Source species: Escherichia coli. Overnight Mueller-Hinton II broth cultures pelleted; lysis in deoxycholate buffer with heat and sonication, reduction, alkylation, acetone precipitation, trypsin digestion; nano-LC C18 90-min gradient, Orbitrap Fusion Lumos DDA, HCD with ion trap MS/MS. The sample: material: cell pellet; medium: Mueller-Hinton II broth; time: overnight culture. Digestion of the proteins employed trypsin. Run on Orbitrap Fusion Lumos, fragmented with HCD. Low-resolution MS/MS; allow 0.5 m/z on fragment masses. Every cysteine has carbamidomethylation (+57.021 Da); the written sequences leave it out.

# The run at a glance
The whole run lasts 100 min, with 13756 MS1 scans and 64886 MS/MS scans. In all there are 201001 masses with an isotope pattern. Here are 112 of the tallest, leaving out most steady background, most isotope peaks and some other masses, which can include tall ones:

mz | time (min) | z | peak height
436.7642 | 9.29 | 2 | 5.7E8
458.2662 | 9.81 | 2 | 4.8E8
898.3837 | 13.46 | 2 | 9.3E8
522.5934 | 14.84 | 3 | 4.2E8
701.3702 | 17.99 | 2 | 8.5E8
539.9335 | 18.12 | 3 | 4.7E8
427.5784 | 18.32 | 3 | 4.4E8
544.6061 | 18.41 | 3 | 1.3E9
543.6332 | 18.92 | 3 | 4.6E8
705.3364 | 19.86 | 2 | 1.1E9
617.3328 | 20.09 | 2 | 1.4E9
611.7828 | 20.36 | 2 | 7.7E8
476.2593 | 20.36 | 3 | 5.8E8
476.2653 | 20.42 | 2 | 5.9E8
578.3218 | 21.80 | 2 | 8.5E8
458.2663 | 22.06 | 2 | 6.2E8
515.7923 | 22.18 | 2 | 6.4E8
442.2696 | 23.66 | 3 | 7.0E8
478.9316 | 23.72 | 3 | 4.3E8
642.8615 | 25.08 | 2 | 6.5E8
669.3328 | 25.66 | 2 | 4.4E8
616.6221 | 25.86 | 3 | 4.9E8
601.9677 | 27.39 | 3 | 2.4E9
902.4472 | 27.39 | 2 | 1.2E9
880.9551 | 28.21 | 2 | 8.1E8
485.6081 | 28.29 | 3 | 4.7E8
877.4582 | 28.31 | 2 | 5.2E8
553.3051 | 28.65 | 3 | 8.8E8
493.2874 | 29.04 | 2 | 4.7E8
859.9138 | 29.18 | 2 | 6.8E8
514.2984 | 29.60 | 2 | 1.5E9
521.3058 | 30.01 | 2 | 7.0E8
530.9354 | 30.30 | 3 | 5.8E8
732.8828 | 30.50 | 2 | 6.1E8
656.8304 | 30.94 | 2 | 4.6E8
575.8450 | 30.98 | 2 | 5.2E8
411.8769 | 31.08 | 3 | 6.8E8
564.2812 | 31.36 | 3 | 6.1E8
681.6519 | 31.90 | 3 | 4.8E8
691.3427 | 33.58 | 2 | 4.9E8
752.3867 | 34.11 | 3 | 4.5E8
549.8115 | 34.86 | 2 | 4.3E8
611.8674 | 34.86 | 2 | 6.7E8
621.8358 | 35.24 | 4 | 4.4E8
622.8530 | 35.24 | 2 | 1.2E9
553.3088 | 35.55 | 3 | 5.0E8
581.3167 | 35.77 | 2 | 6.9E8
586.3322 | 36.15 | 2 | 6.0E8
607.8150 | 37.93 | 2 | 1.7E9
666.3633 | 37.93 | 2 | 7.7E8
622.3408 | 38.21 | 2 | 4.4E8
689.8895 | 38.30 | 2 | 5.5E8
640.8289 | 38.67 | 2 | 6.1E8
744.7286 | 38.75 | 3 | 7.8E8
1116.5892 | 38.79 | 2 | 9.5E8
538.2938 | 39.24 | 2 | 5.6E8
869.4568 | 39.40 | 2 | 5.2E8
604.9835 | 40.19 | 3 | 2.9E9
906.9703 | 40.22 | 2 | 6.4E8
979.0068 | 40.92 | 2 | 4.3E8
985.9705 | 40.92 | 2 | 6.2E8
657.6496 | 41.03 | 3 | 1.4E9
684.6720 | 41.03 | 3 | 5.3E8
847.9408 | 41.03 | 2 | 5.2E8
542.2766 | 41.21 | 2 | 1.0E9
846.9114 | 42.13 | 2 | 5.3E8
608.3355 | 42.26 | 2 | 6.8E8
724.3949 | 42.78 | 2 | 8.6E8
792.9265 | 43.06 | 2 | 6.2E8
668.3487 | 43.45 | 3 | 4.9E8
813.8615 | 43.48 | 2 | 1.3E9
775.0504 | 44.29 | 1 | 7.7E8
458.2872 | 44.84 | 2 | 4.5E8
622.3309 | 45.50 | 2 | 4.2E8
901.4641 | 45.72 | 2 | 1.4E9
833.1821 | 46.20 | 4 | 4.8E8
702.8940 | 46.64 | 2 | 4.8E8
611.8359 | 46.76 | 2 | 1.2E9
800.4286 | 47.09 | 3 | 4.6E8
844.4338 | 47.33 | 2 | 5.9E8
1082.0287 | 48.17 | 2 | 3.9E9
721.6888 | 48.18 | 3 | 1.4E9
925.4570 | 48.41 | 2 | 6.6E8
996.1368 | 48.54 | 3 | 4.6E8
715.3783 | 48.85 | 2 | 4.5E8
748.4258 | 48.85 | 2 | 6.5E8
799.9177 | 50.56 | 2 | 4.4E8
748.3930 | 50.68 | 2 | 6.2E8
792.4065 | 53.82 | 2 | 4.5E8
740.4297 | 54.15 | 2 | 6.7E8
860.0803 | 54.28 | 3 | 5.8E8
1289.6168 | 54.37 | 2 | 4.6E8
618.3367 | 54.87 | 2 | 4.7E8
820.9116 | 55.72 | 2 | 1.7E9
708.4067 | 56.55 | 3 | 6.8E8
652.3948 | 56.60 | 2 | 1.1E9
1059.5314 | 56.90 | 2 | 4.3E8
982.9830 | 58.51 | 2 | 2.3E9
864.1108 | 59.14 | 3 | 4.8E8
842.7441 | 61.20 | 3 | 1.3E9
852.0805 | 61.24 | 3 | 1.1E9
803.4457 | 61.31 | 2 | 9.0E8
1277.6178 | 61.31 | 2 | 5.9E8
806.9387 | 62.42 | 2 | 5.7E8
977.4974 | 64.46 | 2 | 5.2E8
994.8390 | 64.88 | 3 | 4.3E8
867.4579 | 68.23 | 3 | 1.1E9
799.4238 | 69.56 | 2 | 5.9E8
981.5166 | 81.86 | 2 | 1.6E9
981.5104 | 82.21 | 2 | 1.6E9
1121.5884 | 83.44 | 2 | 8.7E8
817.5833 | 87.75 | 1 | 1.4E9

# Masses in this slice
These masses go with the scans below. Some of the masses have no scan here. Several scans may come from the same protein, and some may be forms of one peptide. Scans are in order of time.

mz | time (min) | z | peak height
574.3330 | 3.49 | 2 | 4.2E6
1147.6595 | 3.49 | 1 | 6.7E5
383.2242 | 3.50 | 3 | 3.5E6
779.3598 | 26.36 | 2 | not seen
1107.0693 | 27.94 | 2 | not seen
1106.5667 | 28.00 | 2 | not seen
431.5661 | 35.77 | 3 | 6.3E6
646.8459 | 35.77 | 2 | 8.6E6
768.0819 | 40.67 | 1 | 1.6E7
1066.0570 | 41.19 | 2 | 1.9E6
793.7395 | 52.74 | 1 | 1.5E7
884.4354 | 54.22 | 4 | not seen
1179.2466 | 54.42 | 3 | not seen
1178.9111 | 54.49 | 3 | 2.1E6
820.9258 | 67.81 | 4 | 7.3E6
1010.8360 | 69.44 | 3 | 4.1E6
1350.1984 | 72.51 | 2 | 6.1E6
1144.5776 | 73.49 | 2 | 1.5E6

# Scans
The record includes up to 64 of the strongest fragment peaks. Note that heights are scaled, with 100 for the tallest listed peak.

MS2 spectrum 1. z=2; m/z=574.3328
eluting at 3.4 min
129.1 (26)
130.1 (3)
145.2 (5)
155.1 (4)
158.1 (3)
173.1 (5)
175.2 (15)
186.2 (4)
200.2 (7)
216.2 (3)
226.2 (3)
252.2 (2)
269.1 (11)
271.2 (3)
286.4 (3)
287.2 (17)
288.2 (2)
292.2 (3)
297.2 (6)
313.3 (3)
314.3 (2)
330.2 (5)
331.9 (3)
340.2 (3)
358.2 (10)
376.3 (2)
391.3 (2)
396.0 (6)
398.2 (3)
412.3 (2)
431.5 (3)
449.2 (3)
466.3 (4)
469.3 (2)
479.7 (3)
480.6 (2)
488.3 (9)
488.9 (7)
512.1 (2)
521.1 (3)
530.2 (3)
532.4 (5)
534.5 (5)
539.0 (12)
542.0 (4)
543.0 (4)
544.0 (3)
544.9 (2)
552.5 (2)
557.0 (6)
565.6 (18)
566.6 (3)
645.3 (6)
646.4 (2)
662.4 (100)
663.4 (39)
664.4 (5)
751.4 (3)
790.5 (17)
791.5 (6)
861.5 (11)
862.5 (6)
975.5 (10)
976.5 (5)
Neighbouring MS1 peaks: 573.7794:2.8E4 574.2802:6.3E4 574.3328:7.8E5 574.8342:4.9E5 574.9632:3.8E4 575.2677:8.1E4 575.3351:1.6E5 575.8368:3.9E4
Ranked matches:
1. ATNAKPVYKR (confidence 99%)
Protein: Uridylate kinase (pyrH, P0A7F1)
Fragment assignments:
145.2 a2
155.1 b2-H2O
158.1 y1-NH3
173.1 b2
175.2 y1
269.1 b3-H2O
287.2 b3
330.2 a4
340.2 b4-H2O
358.2 b4
466.3 y3
469.3 b5-NH3
488.3 y8++
539.0 y9++
565.6 parent-H2O++
662.4 y5
663.4 y5 M+1
790.5 y6
791.5 y6 M+1
861.5 y7
862.5 y7 M+1
975.5 y8
976.5 y8 M+1

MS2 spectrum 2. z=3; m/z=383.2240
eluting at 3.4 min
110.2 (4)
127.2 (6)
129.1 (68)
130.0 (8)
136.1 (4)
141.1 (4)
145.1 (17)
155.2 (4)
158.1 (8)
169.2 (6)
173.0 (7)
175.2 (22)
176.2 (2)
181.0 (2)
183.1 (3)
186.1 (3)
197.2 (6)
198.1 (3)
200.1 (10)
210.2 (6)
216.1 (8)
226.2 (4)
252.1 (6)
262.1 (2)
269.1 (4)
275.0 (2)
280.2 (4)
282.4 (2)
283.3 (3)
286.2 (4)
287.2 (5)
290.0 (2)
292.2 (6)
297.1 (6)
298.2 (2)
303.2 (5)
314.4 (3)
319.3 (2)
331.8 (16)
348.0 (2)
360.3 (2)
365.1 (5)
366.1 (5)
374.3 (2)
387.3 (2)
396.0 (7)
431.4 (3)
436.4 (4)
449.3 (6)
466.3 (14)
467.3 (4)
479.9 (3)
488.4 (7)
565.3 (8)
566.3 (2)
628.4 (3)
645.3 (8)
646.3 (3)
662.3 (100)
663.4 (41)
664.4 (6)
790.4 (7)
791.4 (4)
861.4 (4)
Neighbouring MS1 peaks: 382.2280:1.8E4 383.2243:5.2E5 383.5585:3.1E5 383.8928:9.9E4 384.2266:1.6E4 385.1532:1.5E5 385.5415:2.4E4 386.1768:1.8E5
Same neutral mass as scan 1, in a different charge state and at about the same time. The peaks in common include that scan's b2, b3, y1, y3, y5, y6 and y7.
Ranked matches:
1. ATNAKPVYKR (confidence 99%)
Protein: Uridylate kinase (pyrH, P0A7F1)
Fragment assignments:
145.1 a2
158.1 y1-NH3
173.0 b2
175.2 y1
287.2 b3
303.2 y2
331.8 y5++
466.3 y3
467.3 y3 M+1
662.3 y5
663.4 y5 M+1
790.4 y6
791.4 y6 M+1
861.4 y7

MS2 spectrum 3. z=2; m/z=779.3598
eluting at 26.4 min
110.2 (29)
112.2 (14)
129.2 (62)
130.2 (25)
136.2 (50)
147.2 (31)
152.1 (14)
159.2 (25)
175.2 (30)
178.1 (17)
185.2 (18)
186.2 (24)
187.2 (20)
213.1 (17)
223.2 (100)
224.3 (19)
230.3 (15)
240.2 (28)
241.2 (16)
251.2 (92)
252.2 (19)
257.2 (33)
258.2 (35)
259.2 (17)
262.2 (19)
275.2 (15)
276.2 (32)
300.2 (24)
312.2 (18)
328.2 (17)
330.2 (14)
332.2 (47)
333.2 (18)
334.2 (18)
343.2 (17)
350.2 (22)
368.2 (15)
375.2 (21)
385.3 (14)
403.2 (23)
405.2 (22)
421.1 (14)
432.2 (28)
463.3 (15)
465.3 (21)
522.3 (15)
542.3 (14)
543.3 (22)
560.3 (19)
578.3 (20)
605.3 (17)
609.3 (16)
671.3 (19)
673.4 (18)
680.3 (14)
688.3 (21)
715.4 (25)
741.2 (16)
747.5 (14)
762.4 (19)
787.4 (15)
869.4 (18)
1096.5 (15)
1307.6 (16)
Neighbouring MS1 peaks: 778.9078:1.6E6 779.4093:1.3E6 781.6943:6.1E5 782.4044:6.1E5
Ranked matches:
1. SVM(+15.99)QEETQSFLDK (confidence 90%)
Protein: Universal stress protein C (uspC, Q8X560)
Fragment assignments:
129.2 y1-H2O
147.2 y1
159.2 a2
262.2 y2
375.2 y3
522.3 y4
609.3 y5
1096.5 y9

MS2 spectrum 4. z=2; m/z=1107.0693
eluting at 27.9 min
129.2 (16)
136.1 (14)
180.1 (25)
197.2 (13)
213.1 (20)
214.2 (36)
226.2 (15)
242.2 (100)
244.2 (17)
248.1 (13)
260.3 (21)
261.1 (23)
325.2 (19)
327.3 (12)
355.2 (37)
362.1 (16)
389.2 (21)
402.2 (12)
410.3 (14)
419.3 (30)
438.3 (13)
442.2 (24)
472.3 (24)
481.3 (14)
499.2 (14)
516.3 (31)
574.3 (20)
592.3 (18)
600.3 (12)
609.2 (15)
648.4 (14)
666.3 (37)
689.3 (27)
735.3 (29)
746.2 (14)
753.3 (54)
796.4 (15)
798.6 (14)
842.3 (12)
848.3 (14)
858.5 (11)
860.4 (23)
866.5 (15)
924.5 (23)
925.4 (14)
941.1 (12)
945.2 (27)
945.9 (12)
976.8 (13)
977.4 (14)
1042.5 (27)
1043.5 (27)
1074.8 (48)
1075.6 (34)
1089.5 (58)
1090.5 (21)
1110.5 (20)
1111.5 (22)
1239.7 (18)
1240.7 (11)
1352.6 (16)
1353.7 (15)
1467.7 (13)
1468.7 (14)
Ranked matches:
1. IM(+15.99)AGIDKDIEGEARPQPDIK via the M+1 peak (confidence 85%)
2. other (confidence 15%)
Protein: Energy-dependent translational throttle protein EttA (ettA, P0A9W4)
Fragment assignments:
129.2 y1-H2O
242.2 y2-H2O
260.3 y2
261.1 b2
389.2 b4
472.3 y4
600.3 y5
798.6 y14++
860.4 b8
924.5 y8
925.4 y8 M+1
941.1 y17++
1110.5 y10
1239.7 y11
1240.7 y11 M+1
1352.6 y12
1353.7 y12 M+1
1467.7 y13
1468.7 y13 M+1

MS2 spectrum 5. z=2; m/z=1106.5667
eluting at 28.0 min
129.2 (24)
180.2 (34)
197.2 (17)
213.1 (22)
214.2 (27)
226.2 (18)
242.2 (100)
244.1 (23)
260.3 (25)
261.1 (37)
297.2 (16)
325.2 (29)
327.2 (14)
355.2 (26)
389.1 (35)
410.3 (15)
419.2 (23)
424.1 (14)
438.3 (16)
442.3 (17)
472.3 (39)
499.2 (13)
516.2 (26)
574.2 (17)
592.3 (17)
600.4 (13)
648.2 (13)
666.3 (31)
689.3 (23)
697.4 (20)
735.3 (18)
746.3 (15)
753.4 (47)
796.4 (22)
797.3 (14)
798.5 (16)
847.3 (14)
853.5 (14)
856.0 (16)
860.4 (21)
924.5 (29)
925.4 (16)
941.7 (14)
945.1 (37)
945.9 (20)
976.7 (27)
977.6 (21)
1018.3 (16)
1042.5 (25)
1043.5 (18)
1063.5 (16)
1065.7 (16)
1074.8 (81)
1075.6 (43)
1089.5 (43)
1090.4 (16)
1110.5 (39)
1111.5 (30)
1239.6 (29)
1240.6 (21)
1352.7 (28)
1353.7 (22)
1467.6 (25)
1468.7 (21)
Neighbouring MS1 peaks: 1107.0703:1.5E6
Ranked matches:
1. IM(+15.99)AGIDKDIEGEARPQPDIK (confidence 99%)
Protein: Energy-dependent translational throttle protein EttA (ettA, P0A9W4)
Fragment assignments:
242.2 y2-H2O
260.3 y2
261.1 b2
389.1 b4
472.3 y4
600.4 y5
697.4 y6
853.5 y7
856.0 y15++
860.4 b8
924.5 y8
925.4 y8 M+1
1110.5 y10
1111.5 y10 M+1
1239.6 y11
1240.6 y11 M+1
1352.7 y12
1353.7 y12 M+1
1467.6 y13
1468.7 y13 M+1

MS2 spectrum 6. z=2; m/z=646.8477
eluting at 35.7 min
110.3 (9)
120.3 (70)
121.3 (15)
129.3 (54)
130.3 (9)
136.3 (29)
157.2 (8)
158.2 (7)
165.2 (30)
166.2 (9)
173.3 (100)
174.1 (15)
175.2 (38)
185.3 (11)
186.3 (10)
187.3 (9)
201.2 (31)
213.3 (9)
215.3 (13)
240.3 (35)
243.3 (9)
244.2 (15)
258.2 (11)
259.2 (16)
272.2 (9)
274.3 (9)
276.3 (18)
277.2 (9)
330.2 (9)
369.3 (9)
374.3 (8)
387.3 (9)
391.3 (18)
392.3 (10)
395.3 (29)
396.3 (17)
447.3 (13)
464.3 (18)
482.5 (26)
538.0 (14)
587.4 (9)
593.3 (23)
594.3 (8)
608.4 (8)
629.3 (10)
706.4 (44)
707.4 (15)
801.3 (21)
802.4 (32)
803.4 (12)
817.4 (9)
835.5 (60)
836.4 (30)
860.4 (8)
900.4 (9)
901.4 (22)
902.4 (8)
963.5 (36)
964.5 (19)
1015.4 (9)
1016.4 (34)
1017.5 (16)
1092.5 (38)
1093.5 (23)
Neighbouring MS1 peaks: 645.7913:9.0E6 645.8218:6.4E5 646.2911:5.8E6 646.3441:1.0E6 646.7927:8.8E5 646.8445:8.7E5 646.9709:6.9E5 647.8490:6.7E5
Ranked matches:
1. SIEKELEW(+3.99)VR (confidence 90%)
Protein: Energy-dependent translational throttle protein EttA (ettA, P0A9W4)
Fragment assignments:
157.2 y1-H2O
173.3 a2
175.2 y1
201.2 b2
274.3 y2
330.2 b3
464.3 y3
482.5 y7++
587.4 b5
593.3 y4
594.3 y4 M+1
706.4 y5
707.4 y5 M+1
817.4 y6-H2O
835.5 y6
836.4 y6 M+1
963.5 y7
964.5 y7 M+1
1092.5 y8
1093.5 y8 M+1

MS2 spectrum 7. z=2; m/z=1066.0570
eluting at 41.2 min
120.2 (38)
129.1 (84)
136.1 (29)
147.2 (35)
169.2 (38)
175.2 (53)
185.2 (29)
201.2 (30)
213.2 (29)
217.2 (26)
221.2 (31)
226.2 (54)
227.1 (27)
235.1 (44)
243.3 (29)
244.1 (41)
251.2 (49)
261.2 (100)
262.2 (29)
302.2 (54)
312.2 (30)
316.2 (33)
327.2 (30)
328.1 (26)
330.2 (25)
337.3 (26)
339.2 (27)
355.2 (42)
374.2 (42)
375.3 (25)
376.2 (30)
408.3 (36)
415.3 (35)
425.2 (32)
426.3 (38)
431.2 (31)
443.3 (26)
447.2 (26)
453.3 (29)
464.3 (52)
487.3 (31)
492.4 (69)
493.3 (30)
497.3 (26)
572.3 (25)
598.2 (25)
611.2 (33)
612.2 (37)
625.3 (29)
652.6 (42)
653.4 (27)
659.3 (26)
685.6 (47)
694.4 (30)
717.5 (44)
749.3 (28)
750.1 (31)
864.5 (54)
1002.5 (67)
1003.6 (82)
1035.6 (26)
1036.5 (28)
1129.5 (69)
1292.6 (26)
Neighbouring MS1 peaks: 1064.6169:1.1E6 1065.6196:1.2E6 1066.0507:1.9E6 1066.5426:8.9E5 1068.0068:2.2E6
Ranked matches:
1. KIIHPM(+15.99)GEIDAM(+15.99)EFLINK (confidence 90%)
Protein: Transcription termination factor Rho (rho, P0AG32)
Fragment assignments:
120.2 imm. F
129.1 y1-H2O
147.2 y1
243.3 y2-H2O
261.2 y2
327.2 a3
337.3 b3-H2O
355.2 b3
374.2 y3
487.3 y4
492.4 b4
493.3 b4 M+1
572.3 b5-NH3
749.3 b13++
1035.6 b9

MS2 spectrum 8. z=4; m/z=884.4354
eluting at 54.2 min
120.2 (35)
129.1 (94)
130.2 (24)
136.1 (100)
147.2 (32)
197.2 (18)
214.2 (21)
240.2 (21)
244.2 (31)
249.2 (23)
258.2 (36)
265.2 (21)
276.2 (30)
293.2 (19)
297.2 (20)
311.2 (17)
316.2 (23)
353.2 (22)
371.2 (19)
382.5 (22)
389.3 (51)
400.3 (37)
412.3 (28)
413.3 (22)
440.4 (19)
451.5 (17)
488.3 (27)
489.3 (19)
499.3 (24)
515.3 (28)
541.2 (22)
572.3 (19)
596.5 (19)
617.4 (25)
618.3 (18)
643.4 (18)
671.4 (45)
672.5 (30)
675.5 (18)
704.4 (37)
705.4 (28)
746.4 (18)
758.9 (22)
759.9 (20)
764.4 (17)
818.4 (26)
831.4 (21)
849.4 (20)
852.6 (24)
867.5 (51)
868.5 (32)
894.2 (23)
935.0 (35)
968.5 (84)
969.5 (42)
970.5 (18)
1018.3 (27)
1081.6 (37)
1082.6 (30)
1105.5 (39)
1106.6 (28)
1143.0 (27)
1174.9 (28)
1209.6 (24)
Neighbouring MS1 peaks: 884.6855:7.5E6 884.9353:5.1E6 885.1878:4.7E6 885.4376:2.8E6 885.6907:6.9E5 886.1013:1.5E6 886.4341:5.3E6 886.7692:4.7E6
Ranked matches:
1. ATKVDGVFTADPAKDPTATM(+15.99)YEQLTYSEVLEK (confidence 99%)
Protein: Uridylate kinase (pyrH, P0A7F1)
Fragment assignments:
120.2 imm. F
129.1 y1-H2O
136.1 imm. Y
147.2 y1
258.2 b5++ or y2-H2O
276.2 y2
371.2 y3-H2O
389.3 y3
400.3 b4
488.3 y4
515.3 b5
572.3 b6
617.4 y5
643.4 a7
671.4 b7
704.4 y6
758.9 b15++
818.4 b8
867.5 y7
868.5 y7 M+1
935.0 b19-H2O++
968.5 y8
969.5 y8 M+1
1081.6 y9
1082.6 y9 M+1
1105.5 b11
1106.6 b11 M+1
1209.6 y10

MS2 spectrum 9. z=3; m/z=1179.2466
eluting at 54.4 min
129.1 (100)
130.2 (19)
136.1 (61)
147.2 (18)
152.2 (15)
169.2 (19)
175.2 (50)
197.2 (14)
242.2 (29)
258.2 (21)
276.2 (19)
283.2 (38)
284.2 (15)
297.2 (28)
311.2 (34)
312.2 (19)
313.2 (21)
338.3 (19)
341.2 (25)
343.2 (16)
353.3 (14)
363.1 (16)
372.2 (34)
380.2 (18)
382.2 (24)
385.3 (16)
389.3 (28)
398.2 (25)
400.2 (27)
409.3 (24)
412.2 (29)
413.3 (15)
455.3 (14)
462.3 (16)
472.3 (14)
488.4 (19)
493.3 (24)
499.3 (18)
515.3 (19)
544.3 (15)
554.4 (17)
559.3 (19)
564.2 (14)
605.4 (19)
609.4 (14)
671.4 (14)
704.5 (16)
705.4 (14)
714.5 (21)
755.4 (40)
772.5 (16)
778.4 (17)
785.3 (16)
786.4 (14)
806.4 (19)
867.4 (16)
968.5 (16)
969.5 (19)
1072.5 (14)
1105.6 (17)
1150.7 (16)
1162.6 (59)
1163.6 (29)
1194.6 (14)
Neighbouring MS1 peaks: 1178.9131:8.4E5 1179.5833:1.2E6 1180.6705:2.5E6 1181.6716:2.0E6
Ranked matches:
1. ATKVDGVFTADPAKDPTATM(+15.99)YEQLTYSEVLEK via the M+1 peak (confidence 90%)
Protein: Uridylate kinase (pyrH, P0A7F1)
Fragment assignments:
129.1 y1-H2O
136.1 imm. Y
147.2 y1
258.2 b5++ or y2-H2O
276.2 y2
283.2 b3-H2O
372.2 y3-NH3 or a4
382.2 b4-H2O
389.3 y3
400.2 b4
488.4 y4
515.3 b5
554.4 b6-H2O
605.4 y10++
671.4 b7
704.5 y6
867.4 y7
968.5 y8
1105.6 b11

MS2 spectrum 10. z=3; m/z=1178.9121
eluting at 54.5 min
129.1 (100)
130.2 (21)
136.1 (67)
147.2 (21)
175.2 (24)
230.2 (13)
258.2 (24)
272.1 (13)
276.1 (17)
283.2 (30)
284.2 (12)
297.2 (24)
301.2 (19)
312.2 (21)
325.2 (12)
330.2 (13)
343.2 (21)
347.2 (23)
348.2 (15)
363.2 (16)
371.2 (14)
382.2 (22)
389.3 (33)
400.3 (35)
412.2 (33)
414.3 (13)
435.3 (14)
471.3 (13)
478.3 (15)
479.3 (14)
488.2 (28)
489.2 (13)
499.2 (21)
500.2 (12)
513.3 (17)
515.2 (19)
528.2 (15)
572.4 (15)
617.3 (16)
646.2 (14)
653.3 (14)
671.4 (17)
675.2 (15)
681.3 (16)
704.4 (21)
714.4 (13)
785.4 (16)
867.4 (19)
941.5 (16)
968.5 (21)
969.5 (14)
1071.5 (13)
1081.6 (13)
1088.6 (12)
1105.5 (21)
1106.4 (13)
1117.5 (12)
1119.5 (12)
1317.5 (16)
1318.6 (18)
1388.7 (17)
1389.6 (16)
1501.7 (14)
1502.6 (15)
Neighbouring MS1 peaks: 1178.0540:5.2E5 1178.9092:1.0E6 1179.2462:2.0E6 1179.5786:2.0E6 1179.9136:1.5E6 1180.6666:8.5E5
The same neutral mass as scan 8, in a different charge state and at about the same time. Recurring here: scan 8's y2, y3, y4, y5, y6, y7, y8 and y9.
Ranked matches:
1. ATKVDGVFTADPAKDPTATM(+15.99)YEQLTYSEVLEK (confidence 99%)
Protein: Uridylate kinase (pyrH, P0A7F1)
Fragment assignments:
129.1 y1-H2O
136.1 imm. Y
147.2 y1
258.2 y2-H2O or b5++
276.1 y2
283.2 b3-H2O
301.2 b3
371.2 y3-H2O
382.2 b4-H2O
389.3 y3
400.3 b4
471.3 y4-NH3
488.2 y4
515.2 b5
572.4 b6
617.3 y5
653.3 b7-H2O
671.4 b7
704.4 y6
867.4 y7
968.5 y8
969.5 y8 M+1
1081.6 y9
1088.6 b11-NH3
1105.5 b11
1106.4 b11 M+1
1501.7 y12

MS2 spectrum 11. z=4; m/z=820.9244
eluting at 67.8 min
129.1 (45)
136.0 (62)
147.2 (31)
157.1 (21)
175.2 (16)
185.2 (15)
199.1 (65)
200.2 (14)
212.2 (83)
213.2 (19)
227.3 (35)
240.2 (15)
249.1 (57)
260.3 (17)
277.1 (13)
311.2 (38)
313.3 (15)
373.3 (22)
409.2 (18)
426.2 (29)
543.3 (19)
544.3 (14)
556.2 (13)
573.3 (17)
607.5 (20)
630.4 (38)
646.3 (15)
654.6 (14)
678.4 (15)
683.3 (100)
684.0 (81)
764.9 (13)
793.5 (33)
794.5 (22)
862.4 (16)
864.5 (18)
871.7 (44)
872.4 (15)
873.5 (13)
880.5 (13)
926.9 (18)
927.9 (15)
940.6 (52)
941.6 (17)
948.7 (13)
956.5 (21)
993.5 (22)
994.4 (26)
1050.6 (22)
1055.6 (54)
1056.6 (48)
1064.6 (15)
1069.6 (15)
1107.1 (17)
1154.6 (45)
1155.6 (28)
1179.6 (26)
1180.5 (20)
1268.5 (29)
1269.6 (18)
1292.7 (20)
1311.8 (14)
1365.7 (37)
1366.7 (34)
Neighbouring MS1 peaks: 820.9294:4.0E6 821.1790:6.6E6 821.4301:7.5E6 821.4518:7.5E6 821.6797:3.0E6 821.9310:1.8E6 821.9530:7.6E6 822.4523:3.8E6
Ranked matches:
1. LLLEKPDM(+15.99)LLLDEPTNHLDAESVAW(+3.99)LER (confidence 85%)
2. other (confidence 15%)
Protein: Energy-dependent translational throttle protein EttA (ettA, P0A9W4)
Fragment assignments:
157.1 y1-H2O
175.2 y1
199.1 a2
227.3 b2
607.5 y4
678.4 y5
864.5 y7
871.7 y15++
926.9 b16++ or y16-H2O++
956.5 b8
993.5 y8 or y17++
1064.6 y9
1069.6 b9
1179.6 y10
1180.5 y10 M+1
1292.7 y11

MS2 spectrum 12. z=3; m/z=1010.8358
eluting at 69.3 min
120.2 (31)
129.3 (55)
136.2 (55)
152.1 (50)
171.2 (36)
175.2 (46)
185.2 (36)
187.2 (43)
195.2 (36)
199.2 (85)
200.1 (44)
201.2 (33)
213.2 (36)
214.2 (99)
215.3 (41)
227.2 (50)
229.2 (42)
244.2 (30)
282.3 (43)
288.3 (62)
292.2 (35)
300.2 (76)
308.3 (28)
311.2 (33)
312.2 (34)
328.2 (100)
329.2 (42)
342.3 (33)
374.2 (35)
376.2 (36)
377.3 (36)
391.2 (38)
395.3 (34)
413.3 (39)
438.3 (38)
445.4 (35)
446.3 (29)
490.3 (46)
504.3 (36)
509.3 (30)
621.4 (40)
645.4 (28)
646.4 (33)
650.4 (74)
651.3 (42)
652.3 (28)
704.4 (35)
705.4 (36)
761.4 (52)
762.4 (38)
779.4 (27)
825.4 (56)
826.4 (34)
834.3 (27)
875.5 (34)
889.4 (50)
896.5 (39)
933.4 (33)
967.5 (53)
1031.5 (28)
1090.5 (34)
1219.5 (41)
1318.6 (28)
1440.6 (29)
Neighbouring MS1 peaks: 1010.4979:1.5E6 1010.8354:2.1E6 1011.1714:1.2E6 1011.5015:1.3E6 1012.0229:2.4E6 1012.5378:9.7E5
Ranked matches:
1. GHISLITLASDPEM(+15.99)YNQLAAPM(+15.99)LEDLR (confidence 90%)
Protein: Universal stress protein C (uspC, Q8X560)
Fragment assignments:
136.2 imm. Y
175.2 y1
195.2 b2
288.3 y2
308.3 b3
311.2 b6++
395.3 b4
621.4 b6
645.4 y5
889.4 y7
1031.5 y9
1318.6 y23++

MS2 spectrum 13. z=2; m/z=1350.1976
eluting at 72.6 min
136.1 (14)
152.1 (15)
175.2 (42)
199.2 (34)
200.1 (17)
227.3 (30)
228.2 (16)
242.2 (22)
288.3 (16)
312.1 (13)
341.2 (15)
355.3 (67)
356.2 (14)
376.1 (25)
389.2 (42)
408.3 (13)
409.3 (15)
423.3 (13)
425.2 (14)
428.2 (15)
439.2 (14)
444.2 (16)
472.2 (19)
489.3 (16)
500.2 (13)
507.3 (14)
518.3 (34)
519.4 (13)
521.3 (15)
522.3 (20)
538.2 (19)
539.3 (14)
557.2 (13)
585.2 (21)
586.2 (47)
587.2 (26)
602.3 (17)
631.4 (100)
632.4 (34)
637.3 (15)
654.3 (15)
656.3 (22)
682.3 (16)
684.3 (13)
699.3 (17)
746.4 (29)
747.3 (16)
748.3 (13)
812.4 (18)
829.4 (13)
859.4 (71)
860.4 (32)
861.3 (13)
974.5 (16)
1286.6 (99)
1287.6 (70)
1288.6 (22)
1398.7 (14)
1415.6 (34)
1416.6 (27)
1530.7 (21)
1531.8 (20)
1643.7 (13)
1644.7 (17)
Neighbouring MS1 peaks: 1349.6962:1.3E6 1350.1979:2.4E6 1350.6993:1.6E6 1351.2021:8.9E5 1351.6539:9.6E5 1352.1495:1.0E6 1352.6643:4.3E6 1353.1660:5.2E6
Ranked matches:
1. LLQVGGNM(+15.99)LLLDEPTN(+0.98)DLDIETLR (confidence 45%)
2. LLQVGGNM(+15.99)LLLDEPTNDLDIETLR via the M+1 peak (confidence 45%)
Protein: Energy-dependent translational throttle protein EttA (ettA, P0A9W4)
Fragment assignments, assuming the first:
175.2 y1
199.2 a2
227.3 b2
288.3 y2
355.3 b3
356.2 b3 M+1
389.2 y3
500.2 y4-H2O
518.3 y4
519.4 y4 M+1
631.4 y5
632.4 y5 M+1
682.3 b7
746.4 y6
747.3 y6 M+1
812.4 b8-NH3
829.4 b8
859.4 y7
860.4 y7 M+1
974.5 y8
1398.7 y12-H2O
1644.7 y14

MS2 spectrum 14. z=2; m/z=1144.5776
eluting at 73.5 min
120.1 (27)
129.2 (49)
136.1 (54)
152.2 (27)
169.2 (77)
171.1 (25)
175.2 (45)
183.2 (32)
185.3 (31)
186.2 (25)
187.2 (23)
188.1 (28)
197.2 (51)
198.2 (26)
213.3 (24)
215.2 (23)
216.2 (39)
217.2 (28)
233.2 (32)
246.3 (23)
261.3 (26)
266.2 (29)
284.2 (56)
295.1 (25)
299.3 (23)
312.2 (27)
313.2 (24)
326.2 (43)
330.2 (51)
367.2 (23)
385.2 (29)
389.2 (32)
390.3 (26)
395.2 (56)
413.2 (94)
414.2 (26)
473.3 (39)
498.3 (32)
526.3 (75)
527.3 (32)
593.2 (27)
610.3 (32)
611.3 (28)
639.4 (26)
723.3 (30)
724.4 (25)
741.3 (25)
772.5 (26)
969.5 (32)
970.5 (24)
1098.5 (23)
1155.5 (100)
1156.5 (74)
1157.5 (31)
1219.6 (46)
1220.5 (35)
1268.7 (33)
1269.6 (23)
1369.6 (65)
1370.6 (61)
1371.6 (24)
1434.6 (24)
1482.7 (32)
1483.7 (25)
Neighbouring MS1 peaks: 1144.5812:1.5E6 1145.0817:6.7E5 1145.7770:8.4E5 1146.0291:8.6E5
Ranked matches:
1. NTPVSELITLGEN(+0.98)M(+15.99)GLENLAR (confidence 65%)
2. NTPVSELITLGENM(+15.99)GLENLAR via the M+1 peak (confidence 15%)
3. other (confidence 20%)
Protein: Transcription termination factor Rho (rho, P0AG32), if the peptide is right
Fragment assignments, assuming the first:
175.2 y1
188.1 a2
216.2 b2
246.3 y2
295.1 b3-H2O
395.2 b4-NH3
473.3 y4
610.3 b6-H2O
723.3 b7-H2O
741.3 b7
772.5 y7
1369.6 b13
1370.6 b13 M+1
1434.6 y13

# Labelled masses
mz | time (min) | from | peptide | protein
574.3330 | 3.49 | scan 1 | ATNAKPVYKR | pyrH
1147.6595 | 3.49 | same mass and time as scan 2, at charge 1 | ATNAKPVYKR | pyrH
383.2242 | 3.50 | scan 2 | ATNAKPVYKR | pyrH
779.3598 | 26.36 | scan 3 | SVM(+15.99)QEETQSFLDK | uspC
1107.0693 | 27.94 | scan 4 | IM(+15.99)AGIDKDIEGEARPQPDIK via the M+1 peak | ettA
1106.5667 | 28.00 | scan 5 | IM(+15.99)AGIDKDIEGEARPQPDIK | ettA
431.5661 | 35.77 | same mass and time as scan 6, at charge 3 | SIEKELEW(+3.99)VR | ettA
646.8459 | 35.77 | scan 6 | SIEKELEW(+3.99)VR | ettA
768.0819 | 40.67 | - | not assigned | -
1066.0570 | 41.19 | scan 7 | KIIHPM(+15.99)GEIDAM(+15.99)EFLINK | rho
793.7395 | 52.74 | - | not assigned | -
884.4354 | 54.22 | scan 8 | ATKVDGVFTADPAKDPTATM(+15.99)YEQLTYSEVLEK | pyrH
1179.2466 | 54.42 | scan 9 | ATKVDGVFTADPAKDPTATM(+15.99)YEQLTYSEVLEK via the M+1 peak | pyrH
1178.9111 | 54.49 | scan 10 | ATKVDGVFTADPAKDPTATM(+15.99)YEQLTYSEVLEK | pyrH
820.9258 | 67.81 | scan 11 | LLLEKPDM(+15.99)LLLDEPTNHLDAESVAW(+3.99)LER | ettA
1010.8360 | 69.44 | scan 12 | GHISLITLASDPEM(+15.99)YNQLAAPM(+15.99)LEDLR | uspC
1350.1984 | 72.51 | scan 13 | LLQVGGNM(+15.99)LLLDEPTN(+0.98)DLDIETLR (uncertain) | ettA
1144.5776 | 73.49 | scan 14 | NTPVSELITLGEN(+0.98)M(+15.99)GLENLAR (uncertain) | rho, if the peptide is right

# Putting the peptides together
- Scans 1, 2, 8, 9 and 10: 2 peptides of Uridylate kinase (pyrH, P0A7F1). These scans cover residues 2-11 and 164-195 of its 241 residues.
- Scans 3 and 12: 2 peptides of Universal stress protein C (uspC, Q8X560). These scans cover residues 32-71 of its 142 residues.
- Scans 4, 5, 6, 11 and 13: 4 peptides of Energy-dependent translational throttle protein EttA (ettA, P0A9W4). These scans cover residues 51-70, 176-203, 268-277 and 458-481 of its 555 residues.